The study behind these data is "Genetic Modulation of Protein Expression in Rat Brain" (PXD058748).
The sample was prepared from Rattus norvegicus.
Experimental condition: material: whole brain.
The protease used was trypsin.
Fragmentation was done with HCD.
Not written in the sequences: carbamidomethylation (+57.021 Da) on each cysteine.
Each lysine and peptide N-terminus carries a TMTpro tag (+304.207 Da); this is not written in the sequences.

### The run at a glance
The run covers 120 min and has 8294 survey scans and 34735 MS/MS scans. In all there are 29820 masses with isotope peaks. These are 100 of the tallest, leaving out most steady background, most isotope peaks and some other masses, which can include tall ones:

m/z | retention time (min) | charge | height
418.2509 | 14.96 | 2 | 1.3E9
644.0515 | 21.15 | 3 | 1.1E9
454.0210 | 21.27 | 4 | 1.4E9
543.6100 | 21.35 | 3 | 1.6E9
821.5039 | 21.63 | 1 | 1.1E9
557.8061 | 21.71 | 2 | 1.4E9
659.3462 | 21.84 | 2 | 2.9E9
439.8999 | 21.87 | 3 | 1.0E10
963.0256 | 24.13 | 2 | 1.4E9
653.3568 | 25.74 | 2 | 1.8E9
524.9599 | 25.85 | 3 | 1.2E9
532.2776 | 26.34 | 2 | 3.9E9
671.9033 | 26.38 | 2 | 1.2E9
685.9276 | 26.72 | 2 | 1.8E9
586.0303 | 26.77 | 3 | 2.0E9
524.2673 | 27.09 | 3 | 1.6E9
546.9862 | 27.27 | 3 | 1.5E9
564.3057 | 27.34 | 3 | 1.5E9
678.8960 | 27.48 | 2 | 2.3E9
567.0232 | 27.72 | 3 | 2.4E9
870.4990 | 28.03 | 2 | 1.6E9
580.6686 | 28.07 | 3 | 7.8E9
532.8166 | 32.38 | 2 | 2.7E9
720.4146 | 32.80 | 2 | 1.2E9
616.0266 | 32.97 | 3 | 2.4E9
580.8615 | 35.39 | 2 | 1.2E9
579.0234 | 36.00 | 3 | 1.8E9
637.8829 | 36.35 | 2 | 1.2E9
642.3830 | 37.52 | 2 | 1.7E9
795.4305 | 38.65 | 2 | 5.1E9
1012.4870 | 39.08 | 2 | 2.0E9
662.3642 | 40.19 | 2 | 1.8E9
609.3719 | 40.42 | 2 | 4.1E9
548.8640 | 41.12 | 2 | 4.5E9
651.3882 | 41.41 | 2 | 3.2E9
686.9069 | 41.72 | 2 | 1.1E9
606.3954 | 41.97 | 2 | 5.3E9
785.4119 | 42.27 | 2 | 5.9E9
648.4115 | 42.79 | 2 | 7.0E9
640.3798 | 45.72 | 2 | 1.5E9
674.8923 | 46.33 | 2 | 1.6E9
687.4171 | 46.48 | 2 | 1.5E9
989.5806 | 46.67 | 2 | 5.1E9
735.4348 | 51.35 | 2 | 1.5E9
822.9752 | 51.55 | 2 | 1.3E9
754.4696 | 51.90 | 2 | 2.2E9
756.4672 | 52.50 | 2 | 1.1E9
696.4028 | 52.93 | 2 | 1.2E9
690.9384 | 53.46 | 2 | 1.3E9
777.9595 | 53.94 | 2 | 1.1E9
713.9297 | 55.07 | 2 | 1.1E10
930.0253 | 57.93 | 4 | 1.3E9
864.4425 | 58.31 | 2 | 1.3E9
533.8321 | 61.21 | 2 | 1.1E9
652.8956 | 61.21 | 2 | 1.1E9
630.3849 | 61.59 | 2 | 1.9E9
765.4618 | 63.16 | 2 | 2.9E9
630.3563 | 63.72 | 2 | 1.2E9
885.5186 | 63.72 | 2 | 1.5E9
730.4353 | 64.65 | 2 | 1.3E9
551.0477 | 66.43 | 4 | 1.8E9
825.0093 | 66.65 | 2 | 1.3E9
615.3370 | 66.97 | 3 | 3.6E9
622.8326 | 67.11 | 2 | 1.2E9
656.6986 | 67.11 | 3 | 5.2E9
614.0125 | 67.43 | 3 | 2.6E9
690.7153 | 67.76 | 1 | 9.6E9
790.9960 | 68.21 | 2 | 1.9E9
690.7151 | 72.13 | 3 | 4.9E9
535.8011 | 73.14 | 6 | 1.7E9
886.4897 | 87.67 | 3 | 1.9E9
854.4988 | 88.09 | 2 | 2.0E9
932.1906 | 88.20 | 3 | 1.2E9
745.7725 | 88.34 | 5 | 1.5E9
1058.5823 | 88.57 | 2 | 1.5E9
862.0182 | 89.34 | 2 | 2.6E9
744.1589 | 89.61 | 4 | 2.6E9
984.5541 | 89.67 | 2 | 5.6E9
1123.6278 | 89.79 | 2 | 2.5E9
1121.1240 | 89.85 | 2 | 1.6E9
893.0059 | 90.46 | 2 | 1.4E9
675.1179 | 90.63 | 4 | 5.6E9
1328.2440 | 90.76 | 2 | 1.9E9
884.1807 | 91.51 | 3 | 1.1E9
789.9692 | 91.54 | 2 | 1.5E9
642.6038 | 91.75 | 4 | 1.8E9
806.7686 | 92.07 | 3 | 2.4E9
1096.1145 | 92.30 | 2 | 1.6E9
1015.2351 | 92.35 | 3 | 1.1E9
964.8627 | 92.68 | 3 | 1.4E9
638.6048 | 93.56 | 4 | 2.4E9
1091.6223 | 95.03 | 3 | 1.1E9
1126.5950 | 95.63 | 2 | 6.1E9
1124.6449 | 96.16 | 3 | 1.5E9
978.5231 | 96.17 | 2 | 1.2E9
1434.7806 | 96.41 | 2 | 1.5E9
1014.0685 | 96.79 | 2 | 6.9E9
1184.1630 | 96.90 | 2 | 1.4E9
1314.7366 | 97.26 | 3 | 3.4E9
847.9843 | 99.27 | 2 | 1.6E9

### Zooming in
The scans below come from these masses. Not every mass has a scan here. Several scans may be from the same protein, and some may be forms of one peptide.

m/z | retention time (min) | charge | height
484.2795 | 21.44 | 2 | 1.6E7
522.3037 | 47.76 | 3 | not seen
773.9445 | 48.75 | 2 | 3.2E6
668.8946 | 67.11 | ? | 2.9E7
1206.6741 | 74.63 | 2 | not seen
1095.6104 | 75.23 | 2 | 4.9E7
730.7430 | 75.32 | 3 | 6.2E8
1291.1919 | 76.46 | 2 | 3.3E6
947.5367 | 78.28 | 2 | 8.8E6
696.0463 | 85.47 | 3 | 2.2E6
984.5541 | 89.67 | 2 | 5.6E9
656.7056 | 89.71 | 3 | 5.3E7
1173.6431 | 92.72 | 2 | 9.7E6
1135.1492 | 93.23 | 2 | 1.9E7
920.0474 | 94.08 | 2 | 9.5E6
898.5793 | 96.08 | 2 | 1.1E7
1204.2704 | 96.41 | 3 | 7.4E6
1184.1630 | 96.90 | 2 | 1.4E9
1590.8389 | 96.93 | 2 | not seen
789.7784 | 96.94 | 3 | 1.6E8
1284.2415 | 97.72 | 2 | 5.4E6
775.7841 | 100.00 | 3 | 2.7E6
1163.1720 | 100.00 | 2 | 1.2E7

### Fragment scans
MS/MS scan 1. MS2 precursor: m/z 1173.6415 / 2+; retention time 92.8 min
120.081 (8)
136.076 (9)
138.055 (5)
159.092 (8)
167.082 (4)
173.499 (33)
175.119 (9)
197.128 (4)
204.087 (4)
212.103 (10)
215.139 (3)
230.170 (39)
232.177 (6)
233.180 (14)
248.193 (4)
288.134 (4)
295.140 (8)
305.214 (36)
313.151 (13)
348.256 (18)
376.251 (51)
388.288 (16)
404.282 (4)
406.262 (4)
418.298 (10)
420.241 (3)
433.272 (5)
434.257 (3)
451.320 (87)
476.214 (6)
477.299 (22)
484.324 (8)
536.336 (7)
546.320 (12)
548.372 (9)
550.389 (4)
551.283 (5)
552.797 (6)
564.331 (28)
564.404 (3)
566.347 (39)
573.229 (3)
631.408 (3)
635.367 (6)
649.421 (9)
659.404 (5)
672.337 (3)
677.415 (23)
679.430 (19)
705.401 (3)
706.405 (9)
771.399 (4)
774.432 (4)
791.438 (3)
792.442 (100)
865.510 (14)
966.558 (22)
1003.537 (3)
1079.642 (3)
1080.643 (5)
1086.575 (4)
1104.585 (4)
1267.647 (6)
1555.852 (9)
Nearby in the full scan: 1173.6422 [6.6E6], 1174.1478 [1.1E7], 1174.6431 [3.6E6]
Peaks accounted for:
451.32,y(1) +K
566.35,y(2) +D
679.43,y(3) +I
865.51,y(4) +W
966.56,y(5) +T
1079.64,y(6) +I
376.25,b(1) +A
477.30,b(2) +T
564.33,b(3) +S
677.42,b(4) +I
792.44,b(5) +D
1003.54,b(7) +PN
1104.59,b(8) +T
1267.65,b(9) +Y
546.32,b(3)-H2O
659.40,b(4)-H2O
774.43,b(5)-H2O
1086.58,b(8)-H2O
348.26,a(1)
536.34,a(3)
649.42,a(4)
197.13,internal IT-H2O
212.10,internal PN
215.14,internal IT
288.13,internal TW
295.14,internal PNT-H2O
313.15,internal PNT
476.21,internal PNTY
136.08,immonium Y
159.09,immonium W
305.21,whole tag
Rank 1: ATSIDPNTYITWIDK
Conf.: very high, 99%
Close rivals: none
From: Cytoplasmic dynein 1 heavy chain 1 (Dync1h1, P38650)

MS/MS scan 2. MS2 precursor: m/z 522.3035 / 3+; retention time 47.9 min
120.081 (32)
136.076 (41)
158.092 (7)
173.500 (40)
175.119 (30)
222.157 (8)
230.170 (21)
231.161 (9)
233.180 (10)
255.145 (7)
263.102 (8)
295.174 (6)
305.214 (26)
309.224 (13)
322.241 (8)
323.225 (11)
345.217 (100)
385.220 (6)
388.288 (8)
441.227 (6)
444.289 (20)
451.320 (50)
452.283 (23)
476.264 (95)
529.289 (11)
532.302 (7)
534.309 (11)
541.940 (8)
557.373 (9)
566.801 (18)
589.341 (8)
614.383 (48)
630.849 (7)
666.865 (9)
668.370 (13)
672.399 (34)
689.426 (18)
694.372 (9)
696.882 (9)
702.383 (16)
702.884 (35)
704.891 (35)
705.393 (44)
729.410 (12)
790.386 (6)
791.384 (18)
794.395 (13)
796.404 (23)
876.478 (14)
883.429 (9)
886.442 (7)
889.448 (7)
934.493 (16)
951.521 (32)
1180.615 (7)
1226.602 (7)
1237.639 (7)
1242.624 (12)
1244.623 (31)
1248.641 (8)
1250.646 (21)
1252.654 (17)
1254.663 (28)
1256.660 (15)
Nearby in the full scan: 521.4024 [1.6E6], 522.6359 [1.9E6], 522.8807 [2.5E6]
Peaks accounted for:
451.32,y(1) +K
614.38,y(2) +Y
729.41,y(3) +D
876.48,y(4) +F
231.16,b(1)++ +R
689.43,b(3) +LD
345.22,b(3)++
951.52,b(5) +FD
476.26,b(5)++
557.37,b(2)-NH3
672.40,b(3)-NH3
934.49,b(5)-NH3
263.10,internal DF
120.08,immonium F
136.08,immonium Y
305.21,whole tag
Rank 1: RLDFDYK
Conf.: very high, 99%
Close rivals: none
From: Endophilin-A1 (Sh3gl2, O35179) (or a close relative)

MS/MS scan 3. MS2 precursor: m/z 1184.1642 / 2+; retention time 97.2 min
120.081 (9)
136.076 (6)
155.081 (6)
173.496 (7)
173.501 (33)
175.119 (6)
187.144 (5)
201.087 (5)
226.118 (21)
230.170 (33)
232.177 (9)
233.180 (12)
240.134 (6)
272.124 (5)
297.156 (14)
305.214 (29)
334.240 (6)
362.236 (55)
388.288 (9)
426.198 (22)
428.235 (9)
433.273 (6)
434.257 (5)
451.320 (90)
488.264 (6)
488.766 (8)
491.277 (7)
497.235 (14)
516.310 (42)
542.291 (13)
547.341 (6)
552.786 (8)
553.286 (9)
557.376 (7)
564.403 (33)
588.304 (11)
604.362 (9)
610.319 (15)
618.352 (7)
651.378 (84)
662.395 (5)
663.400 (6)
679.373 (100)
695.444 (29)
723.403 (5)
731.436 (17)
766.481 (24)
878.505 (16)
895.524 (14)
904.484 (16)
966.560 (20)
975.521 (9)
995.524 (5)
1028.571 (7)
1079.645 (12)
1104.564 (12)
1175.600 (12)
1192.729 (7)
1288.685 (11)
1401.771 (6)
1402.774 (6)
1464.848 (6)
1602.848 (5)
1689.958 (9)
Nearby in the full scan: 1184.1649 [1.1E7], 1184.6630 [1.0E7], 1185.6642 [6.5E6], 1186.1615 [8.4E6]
Peaks accounted for:
451.32,y(1) +K
564.40,y(2) +L
695.44,y(3) +M
766.48,y(4) +A
895.52,y(5) +E
966.56,y(6) +A
1079.65,y(7) +L
1192.73,y(8) +L
362.24,b(1) +G
516.31,b(3) +PG
679.37,b(4) +Y
904.48,b(6) +PQ
975.52,b(7) +A
1104.56,b(8) +E
1175.60,b(9) +A
1288.69,b(10) +L
1401.77,b(11) +L
878.51,y(5)-NH3
334.24,a(1)
651.38,a(4)
155.08,internal PG
201.09,internal AE
226.12,internal PQ
272.12,internal AEA
297.16,internal PQA
426.20,internal PQAE
497.24,internal PQAEA
610.32,internal PQAEAL
136.08,immonium Y
305.21,whole tag
1402.77,b(11) isotope
Rank 1: GPGYPQAEALLAEAMLK
Conf.: very high, 99%
Close rivals: none
From: Endophilin-A1 (Sh3gl2, O35179)

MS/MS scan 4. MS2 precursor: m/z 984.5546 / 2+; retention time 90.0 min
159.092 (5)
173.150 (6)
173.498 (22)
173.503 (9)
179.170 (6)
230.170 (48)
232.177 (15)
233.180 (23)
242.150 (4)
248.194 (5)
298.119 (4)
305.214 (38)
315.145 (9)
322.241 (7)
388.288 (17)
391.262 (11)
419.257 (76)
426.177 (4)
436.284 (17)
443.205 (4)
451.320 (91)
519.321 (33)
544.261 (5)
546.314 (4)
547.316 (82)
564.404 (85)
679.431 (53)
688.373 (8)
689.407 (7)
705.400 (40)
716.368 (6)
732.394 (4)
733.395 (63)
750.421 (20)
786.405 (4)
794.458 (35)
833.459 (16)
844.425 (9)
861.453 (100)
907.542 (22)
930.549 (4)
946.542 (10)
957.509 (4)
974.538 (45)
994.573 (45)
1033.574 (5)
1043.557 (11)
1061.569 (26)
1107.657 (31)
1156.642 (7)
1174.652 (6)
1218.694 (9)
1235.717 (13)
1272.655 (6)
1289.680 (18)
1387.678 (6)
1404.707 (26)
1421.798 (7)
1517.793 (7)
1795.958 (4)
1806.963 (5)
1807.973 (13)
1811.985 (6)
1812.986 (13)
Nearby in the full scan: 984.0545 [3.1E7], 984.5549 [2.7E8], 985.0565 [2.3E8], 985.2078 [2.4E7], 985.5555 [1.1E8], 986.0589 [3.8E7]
Peaks accounted for:
451.32,y(1) +K
564.40,y(2) +L
679.43,y(3) +D
794.46,y(4) +D
907.54,y(5) +L
994.57,y(6) +S
1107.66,y(7) +L
1235.72,y(8) +Q
1421.80,y(9) +W
419.26,b(1) +N
547.32,b(2) +Q
733.40,b(3) +W
861.45,b(4) +Q
974.54,b(5) +L
1061.57,b(6) +S
1174.65,b(7) +L
1289.68,b(8) +D
1404.71,b(9) +D
1517.79,b(10) +L
1218.69,y(8)-NH3
716.37,b(3)-NH3
844.43,b(4)-NH3
957.51,b(5)-NH3
1043.56,b(6)-H2O
1156.64,b(7)-H2O
1272.66,b(8)-NH3
1387.68,b(9)-NH3
391.26,a(1)
519.32,a(2)
705.40,a(3)
833.46,a(4)
946.54,a(5)
1033.57,a(6)
242.15,internal QL
315.15,internal QW
443.21,internal QWQ
159.09,immonium W
305.21,whole tag
Rank 1: NQWQLSLDDLK
Conf.: very high, 99%
Close rivals: none
From: 2',3'-cyclic-nucleotide 3'-phosphodiesterase (Cnp, P13233)

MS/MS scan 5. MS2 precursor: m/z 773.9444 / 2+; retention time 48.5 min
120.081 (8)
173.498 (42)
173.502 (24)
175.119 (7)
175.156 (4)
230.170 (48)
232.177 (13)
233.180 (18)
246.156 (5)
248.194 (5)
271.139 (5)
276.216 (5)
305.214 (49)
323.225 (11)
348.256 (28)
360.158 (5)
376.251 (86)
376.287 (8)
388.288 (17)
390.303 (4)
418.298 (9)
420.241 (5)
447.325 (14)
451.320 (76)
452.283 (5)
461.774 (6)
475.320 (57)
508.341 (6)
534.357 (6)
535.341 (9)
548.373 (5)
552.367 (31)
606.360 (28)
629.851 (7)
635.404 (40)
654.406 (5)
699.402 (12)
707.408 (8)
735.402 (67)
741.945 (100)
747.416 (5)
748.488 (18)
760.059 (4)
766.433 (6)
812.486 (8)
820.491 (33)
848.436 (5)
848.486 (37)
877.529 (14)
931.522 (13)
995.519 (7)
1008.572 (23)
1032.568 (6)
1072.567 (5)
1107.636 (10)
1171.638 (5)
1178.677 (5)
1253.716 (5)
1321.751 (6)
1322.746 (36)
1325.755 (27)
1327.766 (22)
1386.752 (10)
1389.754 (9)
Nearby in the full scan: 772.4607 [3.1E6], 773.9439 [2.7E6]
Peaks accounted for:
451.32,y(1) +K
552.37,y(2) +T
699.40,y(3) +M(ox)
812.49,y(4) +I
1072.57,y(6) +ME
1171.64,y(7) +V
376.25,b(1) +A
475.32,b(2) +V
606.36,b(3) +M
735.40,b(4) +E
848.49,b(5) +I
995.52,b(6) +M(ox)
534.36,y(2)-H2O
535.34,y(2)-NH3
635.40,y(3)-CH4SO
748.49,y(4)-CH4SO
877.53,y(5)-CH4SO
1008.57,y(6)-CH4SO
1107.64,y(7)-CH4SO
931.52,b(6)-CH4SO
1032.57,b(7)-CH4SO
348.26,a(1)
447.33,a(2)
707.41,a(4)
820.49,a(5)
741.95,precursor-CH4SO++
360.16,internal VME
305.21,whole tag
Rank 1: AVMEIM(ox)TK
Conf.: very high, 99%
Close rivals: none
From: Endophilin-A1 (Sh3gl2, O35179)

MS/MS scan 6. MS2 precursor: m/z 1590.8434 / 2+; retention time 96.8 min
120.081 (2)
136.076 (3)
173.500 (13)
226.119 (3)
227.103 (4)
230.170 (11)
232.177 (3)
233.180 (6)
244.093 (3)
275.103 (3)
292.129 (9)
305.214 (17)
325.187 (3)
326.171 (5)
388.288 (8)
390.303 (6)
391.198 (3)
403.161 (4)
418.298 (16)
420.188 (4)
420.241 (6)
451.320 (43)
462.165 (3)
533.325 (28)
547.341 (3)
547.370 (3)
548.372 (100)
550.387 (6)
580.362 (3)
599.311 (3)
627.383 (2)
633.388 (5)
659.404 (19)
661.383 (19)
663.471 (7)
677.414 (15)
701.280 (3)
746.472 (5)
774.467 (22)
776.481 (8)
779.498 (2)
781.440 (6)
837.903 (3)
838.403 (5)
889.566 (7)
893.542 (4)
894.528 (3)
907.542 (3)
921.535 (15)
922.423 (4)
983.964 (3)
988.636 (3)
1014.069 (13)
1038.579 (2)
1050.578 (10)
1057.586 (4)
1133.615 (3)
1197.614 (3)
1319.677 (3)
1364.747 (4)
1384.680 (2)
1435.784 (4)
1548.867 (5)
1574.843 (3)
Peaks accounted for:
451.32,y(1) +K
548.37,y(2) +P
677.41,y(3) +E
776.48,y(4) +V
889.57,y(5) +L
988.64,y(6) +V
418.30,b(1) +L
533.33,b(2) +D
661.38,b(3) +Q
774.47,b(4) +L
921.54,b(5) +F
1050.58,b(6) +E
1197.61,b(7) +M(ox)
659.40,y(3)-H2O
1133.62,b(7)-CH4SO
1319.68,b(9)-CH4SO
390.30,a(1)
633.39,a(3)
746.47,a(4)
893.54,a(5)
227.10,internal EP
244.09,internal DQ
292.13,internal QY
326.17,internal VEP
391.20,internal YQV
420.19,internal QYQ
462.17,internal M(ox)ADQ
120.08,immonium F
136.08,immonium Y
305.21,whole tag
Rank 1: LDQLFEM(ox)ADQYQYQVVLVEPK
Conf.: very high, 99%
Close rivals: none
From: 2',3'-cyclic-nucleotide 3'-phosphodiesterase (Cnp, P13233)

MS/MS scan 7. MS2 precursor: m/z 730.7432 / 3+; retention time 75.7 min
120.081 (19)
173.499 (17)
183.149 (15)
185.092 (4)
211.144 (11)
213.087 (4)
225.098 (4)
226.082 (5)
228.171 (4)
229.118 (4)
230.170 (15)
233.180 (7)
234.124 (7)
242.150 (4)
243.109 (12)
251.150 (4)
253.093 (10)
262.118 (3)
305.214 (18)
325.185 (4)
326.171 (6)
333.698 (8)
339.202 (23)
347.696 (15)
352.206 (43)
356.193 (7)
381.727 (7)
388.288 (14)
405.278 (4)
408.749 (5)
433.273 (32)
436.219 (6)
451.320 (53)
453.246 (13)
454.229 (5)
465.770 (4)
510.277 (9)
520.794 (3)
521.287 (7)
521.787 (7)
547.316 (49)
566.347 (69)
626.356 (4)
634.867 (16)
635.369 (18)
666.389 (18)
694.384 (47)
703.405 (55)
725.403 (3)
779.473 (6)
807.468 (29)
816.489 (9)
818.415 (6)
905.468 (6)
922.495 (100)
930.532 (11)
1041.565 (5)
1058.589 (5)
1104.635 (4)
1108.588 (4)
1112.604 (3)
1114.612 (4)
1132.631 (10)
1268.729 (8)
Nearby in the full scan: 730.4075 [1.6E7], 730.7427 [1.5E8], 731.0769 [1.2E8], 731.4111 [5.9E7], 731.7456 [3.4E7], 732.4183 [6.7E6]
Peaks accounted for:
451.32,y(1) +K
566.35,y(2) +D
703.41,y(3) +H
352.21,y(3)++
816.49,y(4) +L
408.75,y(4)++
930.53,y(5) +N
465.77,y(5)++
1058.59,y(6) +Q
1268.73,y(8) +PL
634.87,y(8)++
433.27,b(1) +Q
547.32,b(2) +N
694.38,b(3) +F
807.47,b(4) +I
922.50,b(5) +D
1132.63,b(7) +PL
1041.57,y(6)-NH3
520.79,y(6)-H2O++
521.29,y(6)-NH3++
626.36,y(8)-NH3++
905.47,b(5)-NH3
1114.61,b(7)-H2O
405.28,a(1)
666.39,a(3)
779.47,a(4)
1104.64,a(7)
183.15,internal PL-CO
185.09,internal DP-CO
211.14,internal PL
213.09,internal DP
225.10,internal HD-CO
229.12,internal ID
234.12,internal NF-CO
242.15,internal LQ
243.11,internal QN
251.15,internal LH
253.09,internal HD
262.12,internal NF
326.17,internal IDP
339.20,internal PLQ
356.19,internal LQN
453.25,internal PLQN
454.23,internal DPLQ
120.08,immonium F
305.21,whole tag
521.79,y(6)-NH3++ isotope
635.37,y(8)++ isotope
Rank 1: QNFIDPLQNLHDK
Conf.: very high, 99%
Close rivals: none
From: Endophilin-A1 (Sh3gl2, O35179)

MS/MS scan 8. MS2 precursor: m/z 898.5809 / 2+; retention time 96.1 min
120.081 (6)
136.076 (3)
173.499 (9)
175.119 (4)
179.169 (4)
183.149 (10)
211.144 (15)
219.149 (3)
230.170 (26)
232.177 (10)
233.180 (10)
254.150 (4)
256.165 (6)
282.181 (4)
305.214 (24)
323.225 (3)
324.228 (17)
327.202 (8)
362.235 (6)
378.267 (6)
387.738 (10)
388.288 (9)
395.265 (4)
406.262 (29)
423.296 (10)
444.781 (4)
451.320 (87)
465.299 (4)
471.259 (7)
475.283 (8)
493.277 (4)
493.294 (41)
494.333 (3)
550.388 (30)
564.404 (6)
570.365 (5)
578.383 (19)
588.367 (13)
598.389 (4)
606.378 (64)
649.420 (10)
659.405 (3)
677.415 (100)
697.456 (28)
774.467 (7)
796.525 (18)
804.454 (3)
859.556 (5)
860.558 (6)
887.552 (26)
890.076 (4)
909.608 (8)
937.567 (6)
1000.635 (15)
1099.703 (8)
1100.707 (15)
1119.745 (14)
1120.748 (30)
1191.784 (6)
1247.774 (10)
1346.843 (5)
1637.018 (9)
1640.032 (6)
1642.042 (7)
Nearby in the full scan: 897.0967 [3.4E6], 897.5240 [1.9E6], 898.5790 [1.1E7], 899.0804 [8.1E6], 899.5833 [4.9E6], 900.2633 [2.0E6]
Peaks accounted for:
451.32,y(1) +K
550.39,y(2) +V
697.46,y(3) +F
796.53,y(4) +V
909.61,y(5) +I
1119.75,y(7) +PI
406.26,b(1) +T
493.29,b(2) +S
606.38,b(3) +L
677.42,b(4) +A
774.47,b(5) +P
887.55,b(6) +I
1000.64,b(7) +I
1099.70,b(8) +V
475.28,b(2)-H2O
588.37,b(3)-H2O
659.41,b(4)-H2O
378.27,a(1)
465.30,a(2)
578.38,a(3)
649.42,a(4)
859.56,a(6)
183.15,internal PI-CO
211.14,internal PI
282.18,internal LAP
324.23,internal PII
395.27,internal LAPI
423.30,internal PIIV
570.37,internal PIIVF
120.08,immonium F
305.21,whole tag
Rank 1: TSLAPIIVFVK
Conf.: very high, 99%
Close rivals: none
From: Voltage-dependent L-type calcium channel subunit beta-3 (Cacnb3, P54287)

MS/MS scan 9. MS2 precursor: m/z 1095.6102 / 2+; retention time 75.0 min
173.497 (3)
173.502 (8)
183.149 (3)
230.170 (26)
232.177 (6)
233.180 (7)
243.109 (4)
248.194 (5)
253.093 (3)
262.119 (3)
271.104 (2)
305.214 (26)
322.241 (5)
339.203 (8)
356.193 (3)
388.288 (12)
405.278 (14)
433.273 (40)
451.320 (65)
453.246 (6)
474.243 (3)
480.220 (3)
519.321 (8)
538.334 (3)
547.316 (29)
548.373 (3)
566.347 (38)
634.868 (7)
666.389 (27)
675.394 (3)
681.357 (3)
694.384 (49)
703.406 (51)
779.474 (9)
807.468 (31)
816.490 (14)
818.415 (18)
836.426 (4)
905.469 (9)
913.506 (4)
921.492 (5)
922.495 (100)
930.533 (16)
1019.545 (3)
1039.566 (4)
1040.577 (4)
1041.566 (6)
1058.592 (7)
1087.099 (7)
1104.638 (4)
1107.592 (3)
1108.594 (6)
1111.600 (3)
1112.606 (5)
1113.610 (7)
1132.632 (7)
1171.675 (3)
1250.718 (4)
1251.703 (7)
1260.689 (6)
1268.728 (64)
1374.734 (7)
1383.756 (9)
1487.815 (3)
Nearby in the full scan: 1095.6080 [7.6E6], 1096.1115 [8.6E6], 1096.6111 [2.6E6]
Same neutral mass as scan 7, at another charge. Shared peaks include that scan's y(1), y(2), y(3), y(4), y(5), y(6), y(8) and y(8)++.
Peaks accounted for:
451.32,y(1) +K
566.35,y(2) +D
703.41,y(3) +H
816.49,y(4) +L
930.53,y(5) +N
1058.59,y(6) +Q
1171.68,y(7) +L
1268.73,y(8) +P
634.87,y(8)++
1383.76,y(9) +D
433.27,b(1) +Q
547.32,b(2) +N
694.38,b(3) +F
807.47,b(4) +I
922.50,b(5) +D
1019.55,b(6) +P
1132.63,b(7) +L
1260.69,b(8) +Q
1374.73,b(9) +N
1487.82,b(10) +L
913.51,y(5)-NH3
1040.58,y(6)-H2O
1041.57,y(6)-NH3
1250.72,y(8)-H2O
1251.70,y(8)-NH3
905.47,b(5)-NH3
405.28,a(1)
519.32,a(2)
666.39,a(3)
779.47,a(4)
1104.64,a(7)
1087.10,precursor-NH3++
243.11,internal QN
253.09,internal HD
262.12,internal NF
339.20,internal PLQ
356.19,internal LQN
453.25,internal PLQN
480.22,internal NLHD
305.21,whole tag
Rank 1: QNFIDPLQNLHDK
Conf.: very high, 99%
Close rivals: none
From: Endophilin-A1 (Sh3gl2, O35179)

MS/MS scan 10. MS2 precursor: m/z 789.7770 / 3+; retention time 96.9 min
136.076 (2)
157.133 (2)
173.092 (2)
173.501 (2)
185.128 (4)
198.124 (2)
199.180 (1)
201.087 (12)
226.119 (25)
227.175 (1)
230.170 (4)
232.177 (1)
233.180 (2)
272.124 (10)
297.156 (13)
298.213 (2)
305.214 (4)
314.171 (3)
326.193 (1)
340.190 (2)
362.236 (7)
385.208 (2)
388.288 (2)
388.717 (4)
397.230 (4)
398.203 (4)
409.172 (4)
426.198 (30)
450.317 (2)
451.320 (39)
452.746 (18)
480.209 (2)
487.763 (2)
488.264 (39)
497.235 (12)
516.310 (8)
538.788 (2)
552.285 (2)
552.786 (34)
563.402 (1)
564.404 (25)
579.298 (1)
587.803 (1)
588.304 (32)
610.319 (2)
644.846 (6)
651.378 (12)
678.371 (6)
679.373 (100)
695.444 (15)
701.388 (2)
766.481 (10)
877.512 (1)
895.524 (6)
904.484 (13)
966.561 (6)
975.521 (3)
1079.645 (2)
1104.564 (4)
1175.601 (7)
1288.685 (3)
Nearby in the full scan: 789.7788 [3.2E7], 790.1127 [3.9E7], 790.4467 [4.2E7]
The same neutral mass as scan 3, in a different charge state and at about the same time. Recurring here: that scan's b(10), y(1), y(2), y(3), y(4), y(5), y(6) and y(7).
Peaks accounted for:
451.32,y(1) +K
564.40,y(2) +L
695.44,y(3) +M
766.48,y(4) +A
895.52,y(5) +E
966.56,y(6) +A
1079.65,y(7) +L
362.24,b(1) +G
516.31,b(3) +PG
679.37,b(4) +Y
904.48,b(6) +PQ
975.52,b(7) +A
1104.56,b(8) +E
1175.60,b(9) +A
1288.69,b(10) +L
877.51,y(5)-H2O
651.38,a(4)
157.13,internal AL-CO
173.09,internal AE-CO
185.13,internal AL
198.12,internal PQ-CO
199.18,internal LL-CO
201.09,internal AE
226.12,internal PQ
227.18,internal LL
272.12,internal AEA
297.16,internal PQA
298.21,internal ALL
314.17,internal EAL
385.21,internal AEAL
426.20,internal PQAE
497.24,internal PQAEA
610.32,internal PQAEAL
136.08,immonium Y
305.21,whole tag
Rank 1: GPGYPQAEALLAEAMLK
Conf.: very high, 99%
Close rivals: none
From: Endophilin-A1 (Sh3gl2, O35179)

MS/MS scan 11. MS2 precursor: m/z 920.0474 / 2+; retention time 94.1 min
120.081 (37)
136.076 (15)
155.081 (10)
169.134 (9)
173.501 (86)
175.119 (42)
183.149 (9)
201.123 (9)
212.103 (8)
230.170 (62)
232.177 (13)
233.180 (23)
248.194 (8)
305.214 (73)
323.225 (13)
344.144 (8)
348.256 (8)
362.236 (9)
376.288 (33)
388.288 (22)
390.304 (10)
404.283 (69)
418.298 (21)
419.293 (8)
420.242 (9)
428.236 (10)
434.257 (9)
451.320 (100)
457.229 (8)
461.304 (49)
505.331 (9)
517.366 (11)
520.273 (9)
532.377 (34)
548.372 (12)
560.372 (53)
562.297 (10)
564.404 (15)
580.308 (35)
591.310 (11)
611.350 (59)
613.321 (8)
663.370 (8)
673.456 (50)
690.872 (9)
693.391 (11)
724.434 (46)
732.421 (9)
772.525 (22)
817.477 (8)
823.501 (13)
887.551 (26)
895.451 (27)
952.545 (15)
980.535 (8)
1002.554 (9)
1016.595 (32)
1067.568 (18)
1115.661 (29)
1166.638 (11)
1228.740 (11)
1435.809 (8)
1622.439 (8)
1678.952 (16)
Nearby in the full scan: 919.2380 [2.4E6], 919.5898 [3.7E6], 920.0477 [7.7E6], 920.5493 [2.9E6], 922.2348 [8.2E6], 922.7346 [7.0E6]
Peaks accounted for:
451.32,y(1) +K
611.35,y(2) +C
724.43,y(3) +I
823.50,y(4) +V
952.55,y(5) +E
1067.57,y(6) +D
1166.64,y(7) +V
1435.81,y(10) +GVL
404.28,b(1) +V
461.30,b(2) +G
560.37,b(3) +V
673.46,b(4) +L
772.53,b(5) +V
887.55,b(6) +D
1016.60,b(7) +E
1115.66,b(8) +V
1228.74,b(9) +I
376.29,a(1)
532.38,a(3)
344.14,internal VDE
457.23,internal LVDE
305.21,whole tag
Rank 1: VGVLVDEVICK
Conf.: very high, 99%
Close rivals: none
From: SLIT and NTRK-like family, member 5 (Slitrk5, M0R9U3)

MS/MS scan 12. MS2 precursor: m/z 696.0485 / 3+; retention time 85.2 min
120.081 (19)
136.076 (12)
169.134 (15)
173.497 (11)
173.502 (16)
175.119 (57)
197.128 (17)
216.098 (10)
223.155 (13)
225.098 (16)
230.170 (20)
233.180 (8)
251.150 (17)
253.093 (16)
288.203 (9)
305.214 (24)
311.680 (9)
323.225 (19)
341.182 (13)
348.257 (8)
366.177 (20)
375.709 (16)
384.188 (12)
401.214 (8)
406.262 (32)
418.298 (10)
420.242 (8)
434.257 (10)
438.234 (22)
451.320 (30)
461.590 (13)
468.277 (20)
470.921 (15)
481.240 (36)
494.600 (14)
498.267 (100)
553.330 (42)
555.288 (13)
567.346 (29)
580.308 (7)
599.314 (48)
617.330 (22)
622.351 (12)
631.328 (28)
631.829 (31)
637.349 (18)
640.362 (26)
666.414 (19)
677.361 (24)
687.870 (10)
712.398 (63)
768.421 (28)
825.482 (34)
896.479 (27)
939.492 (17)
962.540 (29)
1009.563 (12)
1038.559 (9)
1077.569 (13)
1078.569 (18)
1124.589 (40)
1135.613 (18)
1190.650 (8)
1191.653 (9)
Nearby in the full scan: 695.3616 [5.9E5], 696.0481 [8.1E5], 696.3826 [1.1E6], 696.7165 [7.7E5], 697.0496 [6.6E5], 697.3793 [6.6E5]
Peaks accounted for:
175.12,y(1) +R
401.21,y(3) +PE
498.27,y(4) +P
599.31,y(5) +T
712.40,y(6) +L
825.48,y(7) +L
962.54,y(8) +H
1077.57,y(9) +D
1190.65,y(10) +L
406.26,b(1) +T
553.33,b(2) +F
640.36,b(3) +S
768.42,b(4) +Q
896.48,b(5) +Q
1009.56,b(6) +L
1124.59,b(7) +D
631.33,b(8)++ +H
687.87,b(9)++ +L
384.19,y(3)-NH3
481.24,y(4)-NH3
622.35,b(3)-H2O
216.10,internal SQ
223.16,internal HL-CO
225.10,internal DH-CO
251.15,internal HL
253.09,internal DH
366.18,internal LDH
120.08,immonium F
305.21,whole tag
631.83,b(8)++ isotope
1191.65,y(10) isotope
Rank 1: TFSQQLDHLLTPPER
Conf.: very high, 99%
Close rivals: none
From: Delphilin (Grid2ip, A0A8I6A1R4)

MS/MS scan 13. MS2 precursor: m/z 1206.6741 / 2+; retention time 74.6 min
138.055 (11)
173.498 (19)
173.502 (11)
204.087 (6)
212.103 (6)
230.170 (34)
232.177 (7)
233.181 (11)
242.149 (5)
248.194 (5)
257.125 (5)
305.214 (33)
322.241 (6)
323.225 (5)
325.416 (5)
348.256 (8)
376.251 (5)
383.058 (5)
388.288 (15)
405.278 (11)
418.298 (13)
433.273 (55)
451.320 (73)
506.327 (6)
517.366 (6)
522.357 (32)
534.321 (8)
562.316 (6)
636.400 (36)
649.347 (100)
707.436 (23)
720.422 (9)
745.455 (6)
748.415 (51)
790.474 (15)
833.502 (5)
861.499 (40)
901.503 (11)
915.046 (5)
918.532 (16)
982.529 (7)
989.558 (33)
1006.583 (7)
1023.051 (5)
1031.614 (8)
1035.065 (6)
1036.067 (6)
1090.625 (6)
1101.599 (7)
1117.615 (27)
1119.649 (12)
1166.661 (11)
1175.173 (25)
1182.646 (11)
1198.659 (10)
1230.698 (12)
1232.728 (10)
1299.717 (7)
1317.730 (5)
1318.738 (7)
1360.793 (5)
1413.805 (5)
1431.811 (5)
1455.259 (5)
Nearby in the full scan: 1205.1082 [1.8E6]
Peaks accounted for:
451.32,y(1) +K
522.36,y(2) +A
636.40,y(3) +N
707.44,y(4) +A
982.53,y(6) +QM(ox)
1182.65,y(8) +SI
433.27,b(1) +Q
534.32,b(2) +T
649.35,b(3) +D
748.42,b(4) +V
861.50,b(5) +L
989.56,b(6) +Q
1117.62,b(7) +Q
1230.70,b(8) +L
1317.73,b(9) +S
790.47,y(5)-CH4SO
918.53,y(6)-CH4SO
1031.61,y(7)-CH4SO
1299.72,b(9)-H2O
405.28,a(1)
506.33,a(2)
720.42,a(4)
833.50,a(5)
242.15,internal LQ
257.13,internal QQ
305.21,whole tag
1318.74,b(9) isotope
Rank 1: QTDVLQQLSIQM(ox)ANAK
Conf.: very high, 99%
Close rivals: none
From: Cytoplasmic dynein 1 heavy chain 1 (Dync1h1, P38650)

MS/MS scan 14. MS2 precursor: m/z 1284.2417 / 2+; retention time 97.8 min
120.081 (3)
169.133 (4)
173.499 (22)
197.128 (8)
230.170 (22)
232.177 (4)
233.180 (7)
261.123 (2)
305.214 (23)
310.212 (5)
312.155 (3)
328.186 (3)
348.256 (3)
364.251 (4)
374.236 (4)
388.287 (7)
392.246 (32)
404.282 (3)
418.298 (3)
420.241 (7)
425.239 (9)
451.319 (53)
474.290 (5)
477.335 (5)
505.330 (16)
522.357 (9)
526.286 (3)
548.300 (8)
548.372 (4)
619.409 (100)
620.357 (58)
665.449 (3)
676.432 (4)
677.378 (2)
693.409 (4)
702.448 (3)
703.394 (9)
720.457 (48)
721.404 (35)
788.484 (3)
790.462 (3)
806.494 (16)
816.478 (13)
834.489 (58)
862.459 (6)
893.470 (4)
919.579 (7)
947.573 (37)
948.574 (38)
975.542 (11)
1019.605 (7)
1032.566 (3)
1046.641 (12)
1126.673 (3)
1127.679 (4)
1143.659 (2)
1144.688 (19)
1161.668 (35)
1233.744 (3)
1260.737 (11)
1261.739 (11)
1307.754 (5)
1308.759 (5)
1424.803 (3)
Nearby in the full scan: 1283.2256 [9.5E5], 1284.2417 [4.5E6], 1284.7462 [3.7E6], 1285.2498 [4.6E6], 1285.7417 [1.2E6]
Peaks accounted for:
451.32,y(1) +K
522.36,y(2) +A
619.41,y(3) +P
720.46,y(4) +T
948.57,y(6) +LD
1144.69,y(8) +PV
1307.75,y(9) +Y
392.25,b(1) +S
505.33,b(2) +I
620.36,b(3) +D
721.40,b(4) +T
834.49,b(5) +L
947.57,b(6) +I
1046.64,b(7) +V
1161.67,b(8) +D
1260.74,b(9) +V
702.45,y(4)-H2O
1126.67,y(8)-H2O
703.39,b(4)-H2O
816.48,b(5)-H2O
1143.66,b(8)-H2O
364.25,a(1)
477.34,a(2)
693.41,a(4)
806.49,a(5)
919.58,a(6)
169.13,internal PV-CO
197.13,internal PV
261.12,internal YP
310.21,internal PVL
328.19,internal IVD
425.24,internal PVLD
526.29,internal PVLDT
305.21,whole tag
1127.68,y(8)-H2O isotope
1261.74,b(9) isotope
1308.76,y(9) isotope
Rank 1: SIDTLIVDVYPVLDTPAK
Conf.: very high, 99%
Close rivals: none
From: Delphilin (Grid2ip, A0A8I6A1R4)

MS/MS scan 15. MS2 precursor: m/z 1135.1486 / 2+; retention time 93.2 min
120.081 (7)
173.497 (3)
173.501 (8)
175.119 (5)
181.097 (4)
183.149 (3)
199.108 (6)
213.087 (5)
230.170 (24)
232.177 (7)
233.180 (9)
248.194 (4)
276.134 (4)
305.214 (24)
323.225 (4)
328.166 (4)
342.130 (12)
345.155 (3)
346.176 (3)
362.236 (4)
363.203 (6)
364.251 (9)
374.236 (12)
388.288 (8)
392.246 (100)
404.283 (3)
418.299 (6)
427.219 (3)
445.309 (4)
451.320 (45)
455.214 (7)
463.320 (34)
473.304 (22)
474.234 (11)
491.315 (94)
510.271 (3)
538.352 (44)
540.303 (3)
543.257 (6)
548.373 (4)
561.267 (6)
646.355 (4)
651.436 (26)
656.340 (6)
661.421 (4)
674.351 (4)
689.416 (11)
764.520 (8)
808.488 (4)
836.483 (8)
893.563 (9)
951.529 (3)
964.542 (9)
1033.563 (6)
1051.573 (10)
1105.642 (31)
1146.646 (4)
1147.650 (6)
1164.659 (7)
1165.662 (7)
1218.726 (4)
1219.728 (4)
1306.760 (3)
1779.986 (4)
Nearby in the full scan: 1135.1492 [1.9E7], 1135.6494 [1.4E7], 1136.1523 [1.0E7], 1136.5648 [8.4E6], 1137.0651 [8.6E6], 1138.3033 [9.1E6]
Peaks accounted for:
451.32,y(1) +K
538.35,y(2) +S
651.44,y(3) +L
764.52,y(4) +I
893.56,y(5) +E
1105.64,y(7) +PD
1218.73,y(8) +L
392.25,b(1) +S
491.32,b(2) +V
689.42,b(4) +PT
836.48,b(5) +F
964.54,b(6) +Q
1051.57,b(7) +S
1164.66,b(8) +L
473.30,b(2)-H2O
1033.56,b(7)-H2O
1146.65,b(8)-H2O
364.25,a(1)
463.32,a(2)
661.42,a(4)
808.49,a(5)
181.10,internal PT-H2O
199.11,internal PT
213.09,internal PD
276.13,internal FQ
328.17,internal PTF-H2O
342.13,internal PDE
346.18,internal PTF
455.21,internal LPDE
474.23,internal PTFQ
561.27,internal PTFQS
674.35,internal PTFQSL
120.08,immonium F
305.21,whole tag
1165.66,b(8) isotope
1219.73,y(8) isotope
Rank 1: SVPTFQSLPDEILSK
Conf.: very high, 99%
Close rivals: none
From: cGMP-dependent protein kinase (Prkg1, A0A8I6A9E8)

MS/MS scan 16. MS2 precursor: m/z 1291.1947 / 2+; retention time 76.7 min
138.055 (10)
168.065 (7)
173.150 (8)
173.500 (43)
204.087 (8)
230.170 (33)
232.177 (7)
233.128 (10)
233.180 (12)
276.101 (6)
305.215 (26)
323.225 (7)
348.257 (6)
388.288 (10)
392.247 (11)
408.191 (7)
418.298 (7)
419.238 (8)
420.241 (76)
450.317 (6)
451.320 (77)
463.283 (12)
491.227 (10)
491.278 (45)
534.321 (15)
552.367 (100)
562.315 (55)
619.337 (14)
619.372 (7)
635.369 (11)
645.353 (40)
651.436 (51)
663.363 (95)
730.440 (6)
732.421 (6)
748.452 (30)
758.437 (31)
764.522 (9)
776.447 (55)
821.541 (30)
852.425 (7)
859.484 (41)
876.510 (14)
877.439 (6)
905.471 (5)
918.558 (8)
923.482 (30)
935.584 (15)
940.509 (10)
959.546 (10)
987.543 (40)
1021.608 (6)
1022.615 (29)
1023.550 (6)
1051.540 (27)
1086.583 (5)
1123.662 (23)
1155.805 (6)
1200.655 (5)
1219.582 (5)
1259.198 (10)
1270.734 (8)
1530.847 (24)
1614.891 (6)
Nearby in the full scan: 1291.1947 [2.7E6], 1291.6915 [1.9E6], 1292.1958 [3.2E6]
Peaks accounted for:
451.32,y(1) +K
552.37,y(2) +T
651.44,y(3) +V
764.52,y(4) +L
821.54,y(5) +G
935.58,y(6) +N
1022.62,y(7) +S
1123.66,y(8) +T
1270.73,y(9) +F
1530.85,y(11) +PY
420.24,b(1) +D
491.28,b(2) +A
562.32,b(3) +A
663.36,b(4) +T
776.45,b(5) +I
923.48,b(6) +M(ox)
1051.54,b(7) +Q
918.56,y(6)-NH3
645.35,b(4)-H2O
758.44,b(5)-H2O
859.48,b(6)-CH4SO
905.47,b(6)-H2O
987.54,b(7)-CH4SO
392.25,a(1)
463.28,a(2)
534.32,a(3)
635.37,a(4)
748.45,a(5)
1023.55,a(7)
1259.20,precursor-CH4SO++
276.10,internal M(ox)Q
408.19,internal PYF
305.22,whole tag
Rank 1: DAATIM(ox)QPYFTSNGLVTK
Conf.: very high, 99%
Close rivals: none
From: Cytoplasmic dynein 1 heavy chain 1 (Dync1h1, P38650)

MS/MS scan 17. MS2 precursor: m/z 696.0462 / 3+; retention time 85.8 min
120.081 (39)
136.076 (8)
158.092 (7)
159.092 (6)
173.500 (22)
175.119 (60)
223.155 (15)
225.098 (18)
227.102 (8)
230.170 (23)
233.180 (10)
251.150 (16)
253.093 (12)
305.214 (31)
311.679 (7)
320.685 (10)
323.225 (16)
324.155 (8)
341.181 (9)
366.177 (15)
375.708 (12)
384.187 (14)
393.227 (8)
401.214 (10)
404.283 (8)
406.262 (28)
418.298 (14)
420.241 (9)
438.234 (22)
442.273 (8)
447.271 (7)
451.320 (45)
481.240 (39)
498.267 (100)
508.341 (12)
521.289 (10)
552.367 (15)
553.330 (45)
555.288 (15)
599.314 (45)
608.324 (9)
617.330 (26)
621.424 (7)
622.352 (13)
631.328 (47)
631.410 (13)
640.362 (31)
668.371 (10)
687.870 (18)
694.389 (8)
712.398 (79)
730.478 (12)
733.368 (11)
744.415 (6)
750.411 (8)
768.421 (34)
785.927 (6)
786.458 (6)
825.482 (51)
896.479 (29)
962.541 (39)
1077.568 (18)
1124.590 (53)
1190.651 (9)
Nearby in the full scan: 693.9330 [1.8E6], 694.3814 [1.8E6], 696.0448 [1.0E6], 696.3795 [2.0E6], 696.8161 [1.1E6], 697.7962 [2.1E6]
The same precursor as scan 12. Recurring here: scan 12's y(3), y(4), y(5), y(6), y(7), y(8), y(9) and y(10).
Peaks accounted for:
175.12,y(1) +R
401.21,y(3) +PE
498.27,y(4) +P
599.31,y(5) +T
712.40,y(6) +L
825.48,y(7) +L
962.54,y(8) +H
1077.57,y(9) +D
1190.65,y(10) +L
406.26,b(1) +T
553.33,b(2) +F
640.36,b(3) +S
768.42,b(4) +Q
896.48,b(5) +Q
1124.59,b(7) +LD
631.33,b(8)++ +H
687.87,b(9)++ +L
744.42,b(10)++ +L
158.09,y(1)-NH3
384.19,y(3)-NH3
481.24,y(4)-NH3
694.39,y(6)-H2O
622.35,b(3)-H2O
750.41,b(4)-H2O
785.93,b(11)-H2O++
223.16,internal HL-CO
225.10,internal DH-CO
227.10,internal PE
251.15,internal HL
253.09,internal DH
324.16,internal PPE
366.18,internal LDH
120.08,immonium F
305.21,whole tag
Rank 1: TFSQQLDHLLTPPER
Conf.: very high, 99%
Close rivals: none
From: Delphilin (Grid2ip, A0A8I6A1R4)

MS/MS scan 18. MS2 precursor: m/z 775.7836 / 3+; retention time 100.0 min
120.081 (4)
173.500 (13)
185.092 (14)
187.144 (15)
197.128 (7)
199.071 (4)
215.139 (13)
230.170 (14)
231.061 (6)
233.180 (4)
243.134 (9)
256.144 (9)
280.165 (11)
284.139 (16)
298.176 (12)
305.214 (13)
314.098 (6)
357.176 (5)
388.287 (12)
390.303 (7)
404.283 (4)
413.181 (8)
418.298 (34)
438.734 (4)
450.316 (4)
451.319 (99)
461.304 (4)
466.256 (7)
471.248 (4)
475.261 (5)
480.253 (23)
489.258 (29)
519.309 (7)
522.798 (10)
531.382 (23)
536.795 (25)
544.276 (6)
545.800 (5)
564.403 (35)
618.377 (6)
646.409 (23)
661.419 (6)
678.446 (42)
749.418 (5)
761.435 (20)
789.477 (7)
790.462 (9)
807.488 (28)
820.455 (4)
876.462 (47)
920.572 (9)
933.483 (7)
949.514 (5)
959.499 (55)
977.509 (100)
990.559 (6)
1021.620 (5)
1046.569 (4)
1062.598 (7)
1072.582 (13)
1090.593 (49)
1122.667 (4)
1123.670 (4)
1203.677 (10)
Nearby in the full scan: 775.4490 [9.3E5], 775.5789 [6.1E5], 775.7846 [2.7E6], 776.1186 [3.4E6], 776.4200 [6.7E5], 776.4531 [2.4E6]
Peaks accounted for:
451.32,y(1) +K
564.40,y(2) +L
678.45,y(3) +N
807.49,y(4) +E
920.57,y(5) +L
1021.62,y(6) +T
1122.67,y(7) +T
618.38,y(8)++ +I
418.30,b(1) +I
531.38,b(2) +L
646.41,b(3) +D
761.44,b(4) +D
876.46,b(5) +D
977.51,b(6) +T
1090.59,b(7) +I
1203.68,b(8) +I
661.42,y(3)-NH3
789.48,y(4)-H2O
790.46,y(4)-NH3
959.50,b(6)-H2O
1072.58,b(7)-H2O
390.30,a(1)
949.51,a(6)
1062.60,a(7)
187.14,internal TI-CO
197.13,internal TI-H2O
215.14,internal TI
231.06,internal DD
243.13,internal LE
357.18,internal LEN
305.21,whole tag
1123.67,y(7) isotope
Rank 1: ILDDDTIITTLENLK
Conf.: very high, 99%
Close rivals: none
From: Cytoplasmic dynein 1 heavy chain 1 (Dync1h1, P38650)

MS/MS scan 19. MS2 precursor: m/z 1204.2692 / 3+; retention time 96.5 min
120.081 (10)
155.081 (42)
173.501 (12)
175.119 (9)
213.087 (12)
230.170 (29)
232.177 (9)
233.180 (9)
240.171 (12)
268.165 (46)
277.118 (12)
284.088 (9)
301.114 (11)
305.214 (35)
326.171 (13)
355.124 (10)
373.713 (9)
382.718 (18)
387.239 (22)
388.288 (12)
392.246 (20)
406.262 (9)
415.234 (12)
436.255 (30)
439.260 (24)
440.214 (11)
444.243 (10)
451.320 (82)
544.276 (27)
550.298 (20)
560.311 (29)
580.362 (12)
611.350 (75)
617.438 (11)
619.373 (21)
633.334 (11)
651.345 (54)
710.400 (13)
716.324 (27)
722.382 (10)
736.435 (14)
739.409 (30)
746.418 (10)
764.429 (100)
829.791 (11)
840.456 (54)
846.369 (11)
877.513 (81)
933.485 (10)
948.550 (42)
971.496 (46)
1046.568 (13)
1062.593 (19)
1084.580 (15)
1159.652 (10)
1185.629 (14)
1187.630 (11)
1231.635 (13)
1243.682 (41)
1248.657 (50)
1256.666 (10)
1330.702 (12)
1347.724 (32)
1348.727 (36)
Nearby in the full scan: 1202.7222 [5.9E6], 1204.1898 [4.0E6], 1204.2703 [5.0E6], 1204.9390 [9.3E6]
Peaks accounted for:
451.32,y(1) +K
611.35,y(2) +C
739.41,y(3) +Q
840.46,y(4) +T
971.50,y(5) +M
1084.58,y(6) +L
1185.63,y(7) +T
1256.67,y(8) +A
436.26,b(1) +M
550.30,b(2) +N
651.35,b(3) +T
764.43,b(4) +L
877.51,b(5) +L
948.55,b(6) +A
1062.59,b(7) +N
1248.66,b(9) +GE
1347.72,b(10) +V
722.38,y(3)-NH3
633.33,b(3)-H2O
746.42,b(4)-H2O
1231.64,b(9)-NH3
1330.70,b(10)-NH3
736.44,a(4)
155.08,internal PG
268.17,internal PGL
277.12,internal FE
301.11,internal NGE
326.17,internal EVP
415.23,internal PGLF
544.28,internal PGLFE
120.08,immonium F
305.21,whole tag
1348.73,b(10) isotope
Rank 1: MNTLLANGEVPGLFEGDEYATLMTQCK
Conf.: very high, 99%
Close rivals: none
From: Cytoplasmic dynein 1 heavy chain 1 (Dync1h1, P38650)

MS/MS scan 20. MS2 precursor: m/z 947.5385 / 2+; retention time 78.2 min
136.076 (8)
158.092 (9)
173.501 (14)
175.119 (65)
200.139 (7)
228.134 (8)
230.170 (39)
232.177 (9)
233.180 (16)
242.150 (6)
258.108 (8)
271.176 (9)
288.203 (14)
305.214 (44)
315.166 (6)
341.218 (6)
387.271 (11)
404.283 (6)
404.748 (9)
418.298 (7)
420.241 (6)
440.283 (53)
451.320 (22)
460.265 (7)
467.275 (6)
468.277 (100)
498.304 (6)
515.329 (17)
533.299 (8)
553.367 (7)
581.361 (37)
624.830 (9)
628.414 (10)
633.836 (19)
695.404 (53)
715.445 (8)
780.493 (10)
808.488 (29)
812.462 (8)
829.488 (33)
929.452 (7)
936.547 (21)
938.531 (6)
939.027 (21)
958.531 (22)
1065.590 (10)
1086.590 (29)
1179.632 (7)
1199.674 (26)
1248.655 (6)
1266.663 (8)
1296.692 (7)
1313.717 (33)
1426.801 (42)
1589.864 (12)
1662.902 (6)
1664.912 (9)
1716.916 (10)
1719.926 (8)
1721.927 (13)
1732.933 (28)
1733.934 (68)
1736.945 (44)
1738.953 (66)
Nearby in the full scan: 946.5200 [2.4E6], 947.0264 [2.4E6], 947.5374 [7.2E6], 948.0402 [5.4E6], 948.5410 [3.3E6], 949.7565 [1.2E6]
Peaks accounted for:
175.12,y(1) +R
288.20,y(2) +I
387.27,y(3) +V
515.33,y(4) +Q
628.41,y(5) +I
715.45,y(6) +S
829.49,y(7) +N
958.53,y(8) +E
1086.59,y(9) +Q
1199.67,y(10) +L
1313.72,y(11) +N
1426.80,y(12) +L
468.28,b(1) +Y
581.36,b(2) +L
695.40,b(3) +N
808.49,b(4) +L
936.55,b(5) +Q
1065.59,b(6) +E
1179.63,b(7) +N
1266.66,b(8) +S
158.09,y(1)-NH3
271.18,y(2)-NH3
498.30,y(4)-NH3
812.46,y(7)-NH3
1296.69,y(11)-NH3
1248.66,b(8)-H2O
440.28,a(1)
553.37,a(2)
780.49,a(4)
938.53,precursor-H2O++
939.03,precursor-NH3++
200.14,internal LN-CO
228.13,internal LN
242.15,internal LQ
258.11,internal QE
315.17,internal NSI
341.22,internal LNL
136.08,immonium Y
305.21,whole tag
Rank 1: YLNLQENSIQVIR
Conf.: very high, 99%
Close rivals: none
From: Leucine-rich repeat-containing protein 4B (Lrrc4b, P0CC10)

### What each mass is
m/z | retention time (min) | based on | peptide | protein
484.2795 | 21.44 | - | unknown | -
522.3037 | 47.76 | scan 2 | RLDFDYK | Sh3gl2 (or a close relative)
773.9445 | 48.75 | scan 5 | AVMEIM(ox)TK | Sh3gl2
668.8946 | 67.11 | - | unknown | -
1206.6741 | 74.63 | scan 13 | QTDVLQQLSIQM(ox)ANAK | Dync1h1
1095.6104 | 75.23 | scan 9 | QNFIDPLQNLHDK | Sh3gl2
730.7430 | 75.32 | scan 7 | QNFIDPLQNLHDK | Sh3gl2
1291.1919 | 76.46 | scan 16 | DAATIM(ox)QPYFTSNGLVTK | Dync1h1
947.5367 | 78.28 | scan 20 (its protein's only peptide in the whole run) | YLNLQENSIQVIR | Lrrc4b (rests on one peptide)
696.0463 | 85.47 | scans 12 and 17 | TFSQQLDHLLTPPER | Grid2ip
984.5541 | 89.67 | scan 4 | NQWQLSLDDLK | Cnp
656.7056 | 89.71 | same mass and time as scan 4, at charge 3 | NQWQLSLDDLK | Cnp
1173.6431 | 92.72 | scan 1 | ATSIDPNTYITWIDK | Dync1h1
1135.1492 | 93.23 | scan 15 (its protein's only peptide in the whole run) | SVPTFQSLPDEILSK | Prkg1 (rests on one peptide)
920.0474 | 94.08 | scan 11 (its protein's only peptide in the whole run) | VGVLVDEVICK | Slitrk5 (rests on one peptide)
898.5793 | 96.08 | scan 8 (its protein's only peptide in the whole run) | TSLAPIIVFVK | Cacnb3 (rests on one peptide)
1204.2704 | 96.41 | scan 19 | MNTLLANGEVPGLFEGDEYATLMTQCK | Dync1h1
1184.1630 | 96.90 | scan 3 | GPGYPQAEALLAEAMLK | Sh3gl2
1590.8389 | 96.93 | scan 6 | LDQLFEM(ox)ADQYQYQVVLVEPK | Cnp
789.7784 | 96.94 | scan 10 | GPGYPQAEALLAEAMLK | Sh3gl2
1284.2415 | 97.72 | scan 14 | SIDTLIVDVYPVLDTPAK | Grid2ip
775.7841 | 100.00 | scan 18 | ILDDDTIITTLENLK | Dync1h1
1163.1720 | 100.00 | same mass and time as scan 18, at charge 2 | ILDDDTIITTLENLK | Dync1h1

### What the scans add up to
- Scans 1, 13, 16, 18 and 19: 5 peptides of Cytoplasmic dynein 1 heavy chain 1 (Dync1h1, P38650). These scans cover residues 1728-1742, 1848-1863, 2416-2433, 3006-3032 and 3758-3772 of its 4644 residues.
- Scans 2, 3, 5, 7, 9 and 10: 4 peptides of Endophilin-A1 (Sh3gl2, O35179). These scans cover residues 46-53, 83-99, 137-149 and 165-171 of its 352 residues. 1 of the peptides could also come from a close relative.
- Scans 4 and 6: 2 peptides of 2',3'-cyclic-nucleotide 3'-phosphodiesterase (Cnp, P13233). These scans cover residues 130-150 and 164-174 of its 420 residues.
- Scans 12, 14 and 17: 2 peptides of Delphilin (Grid2ip, A0A8I6A1R4). These scans cover residues 384-398 and 413-430 of its 1203 residues.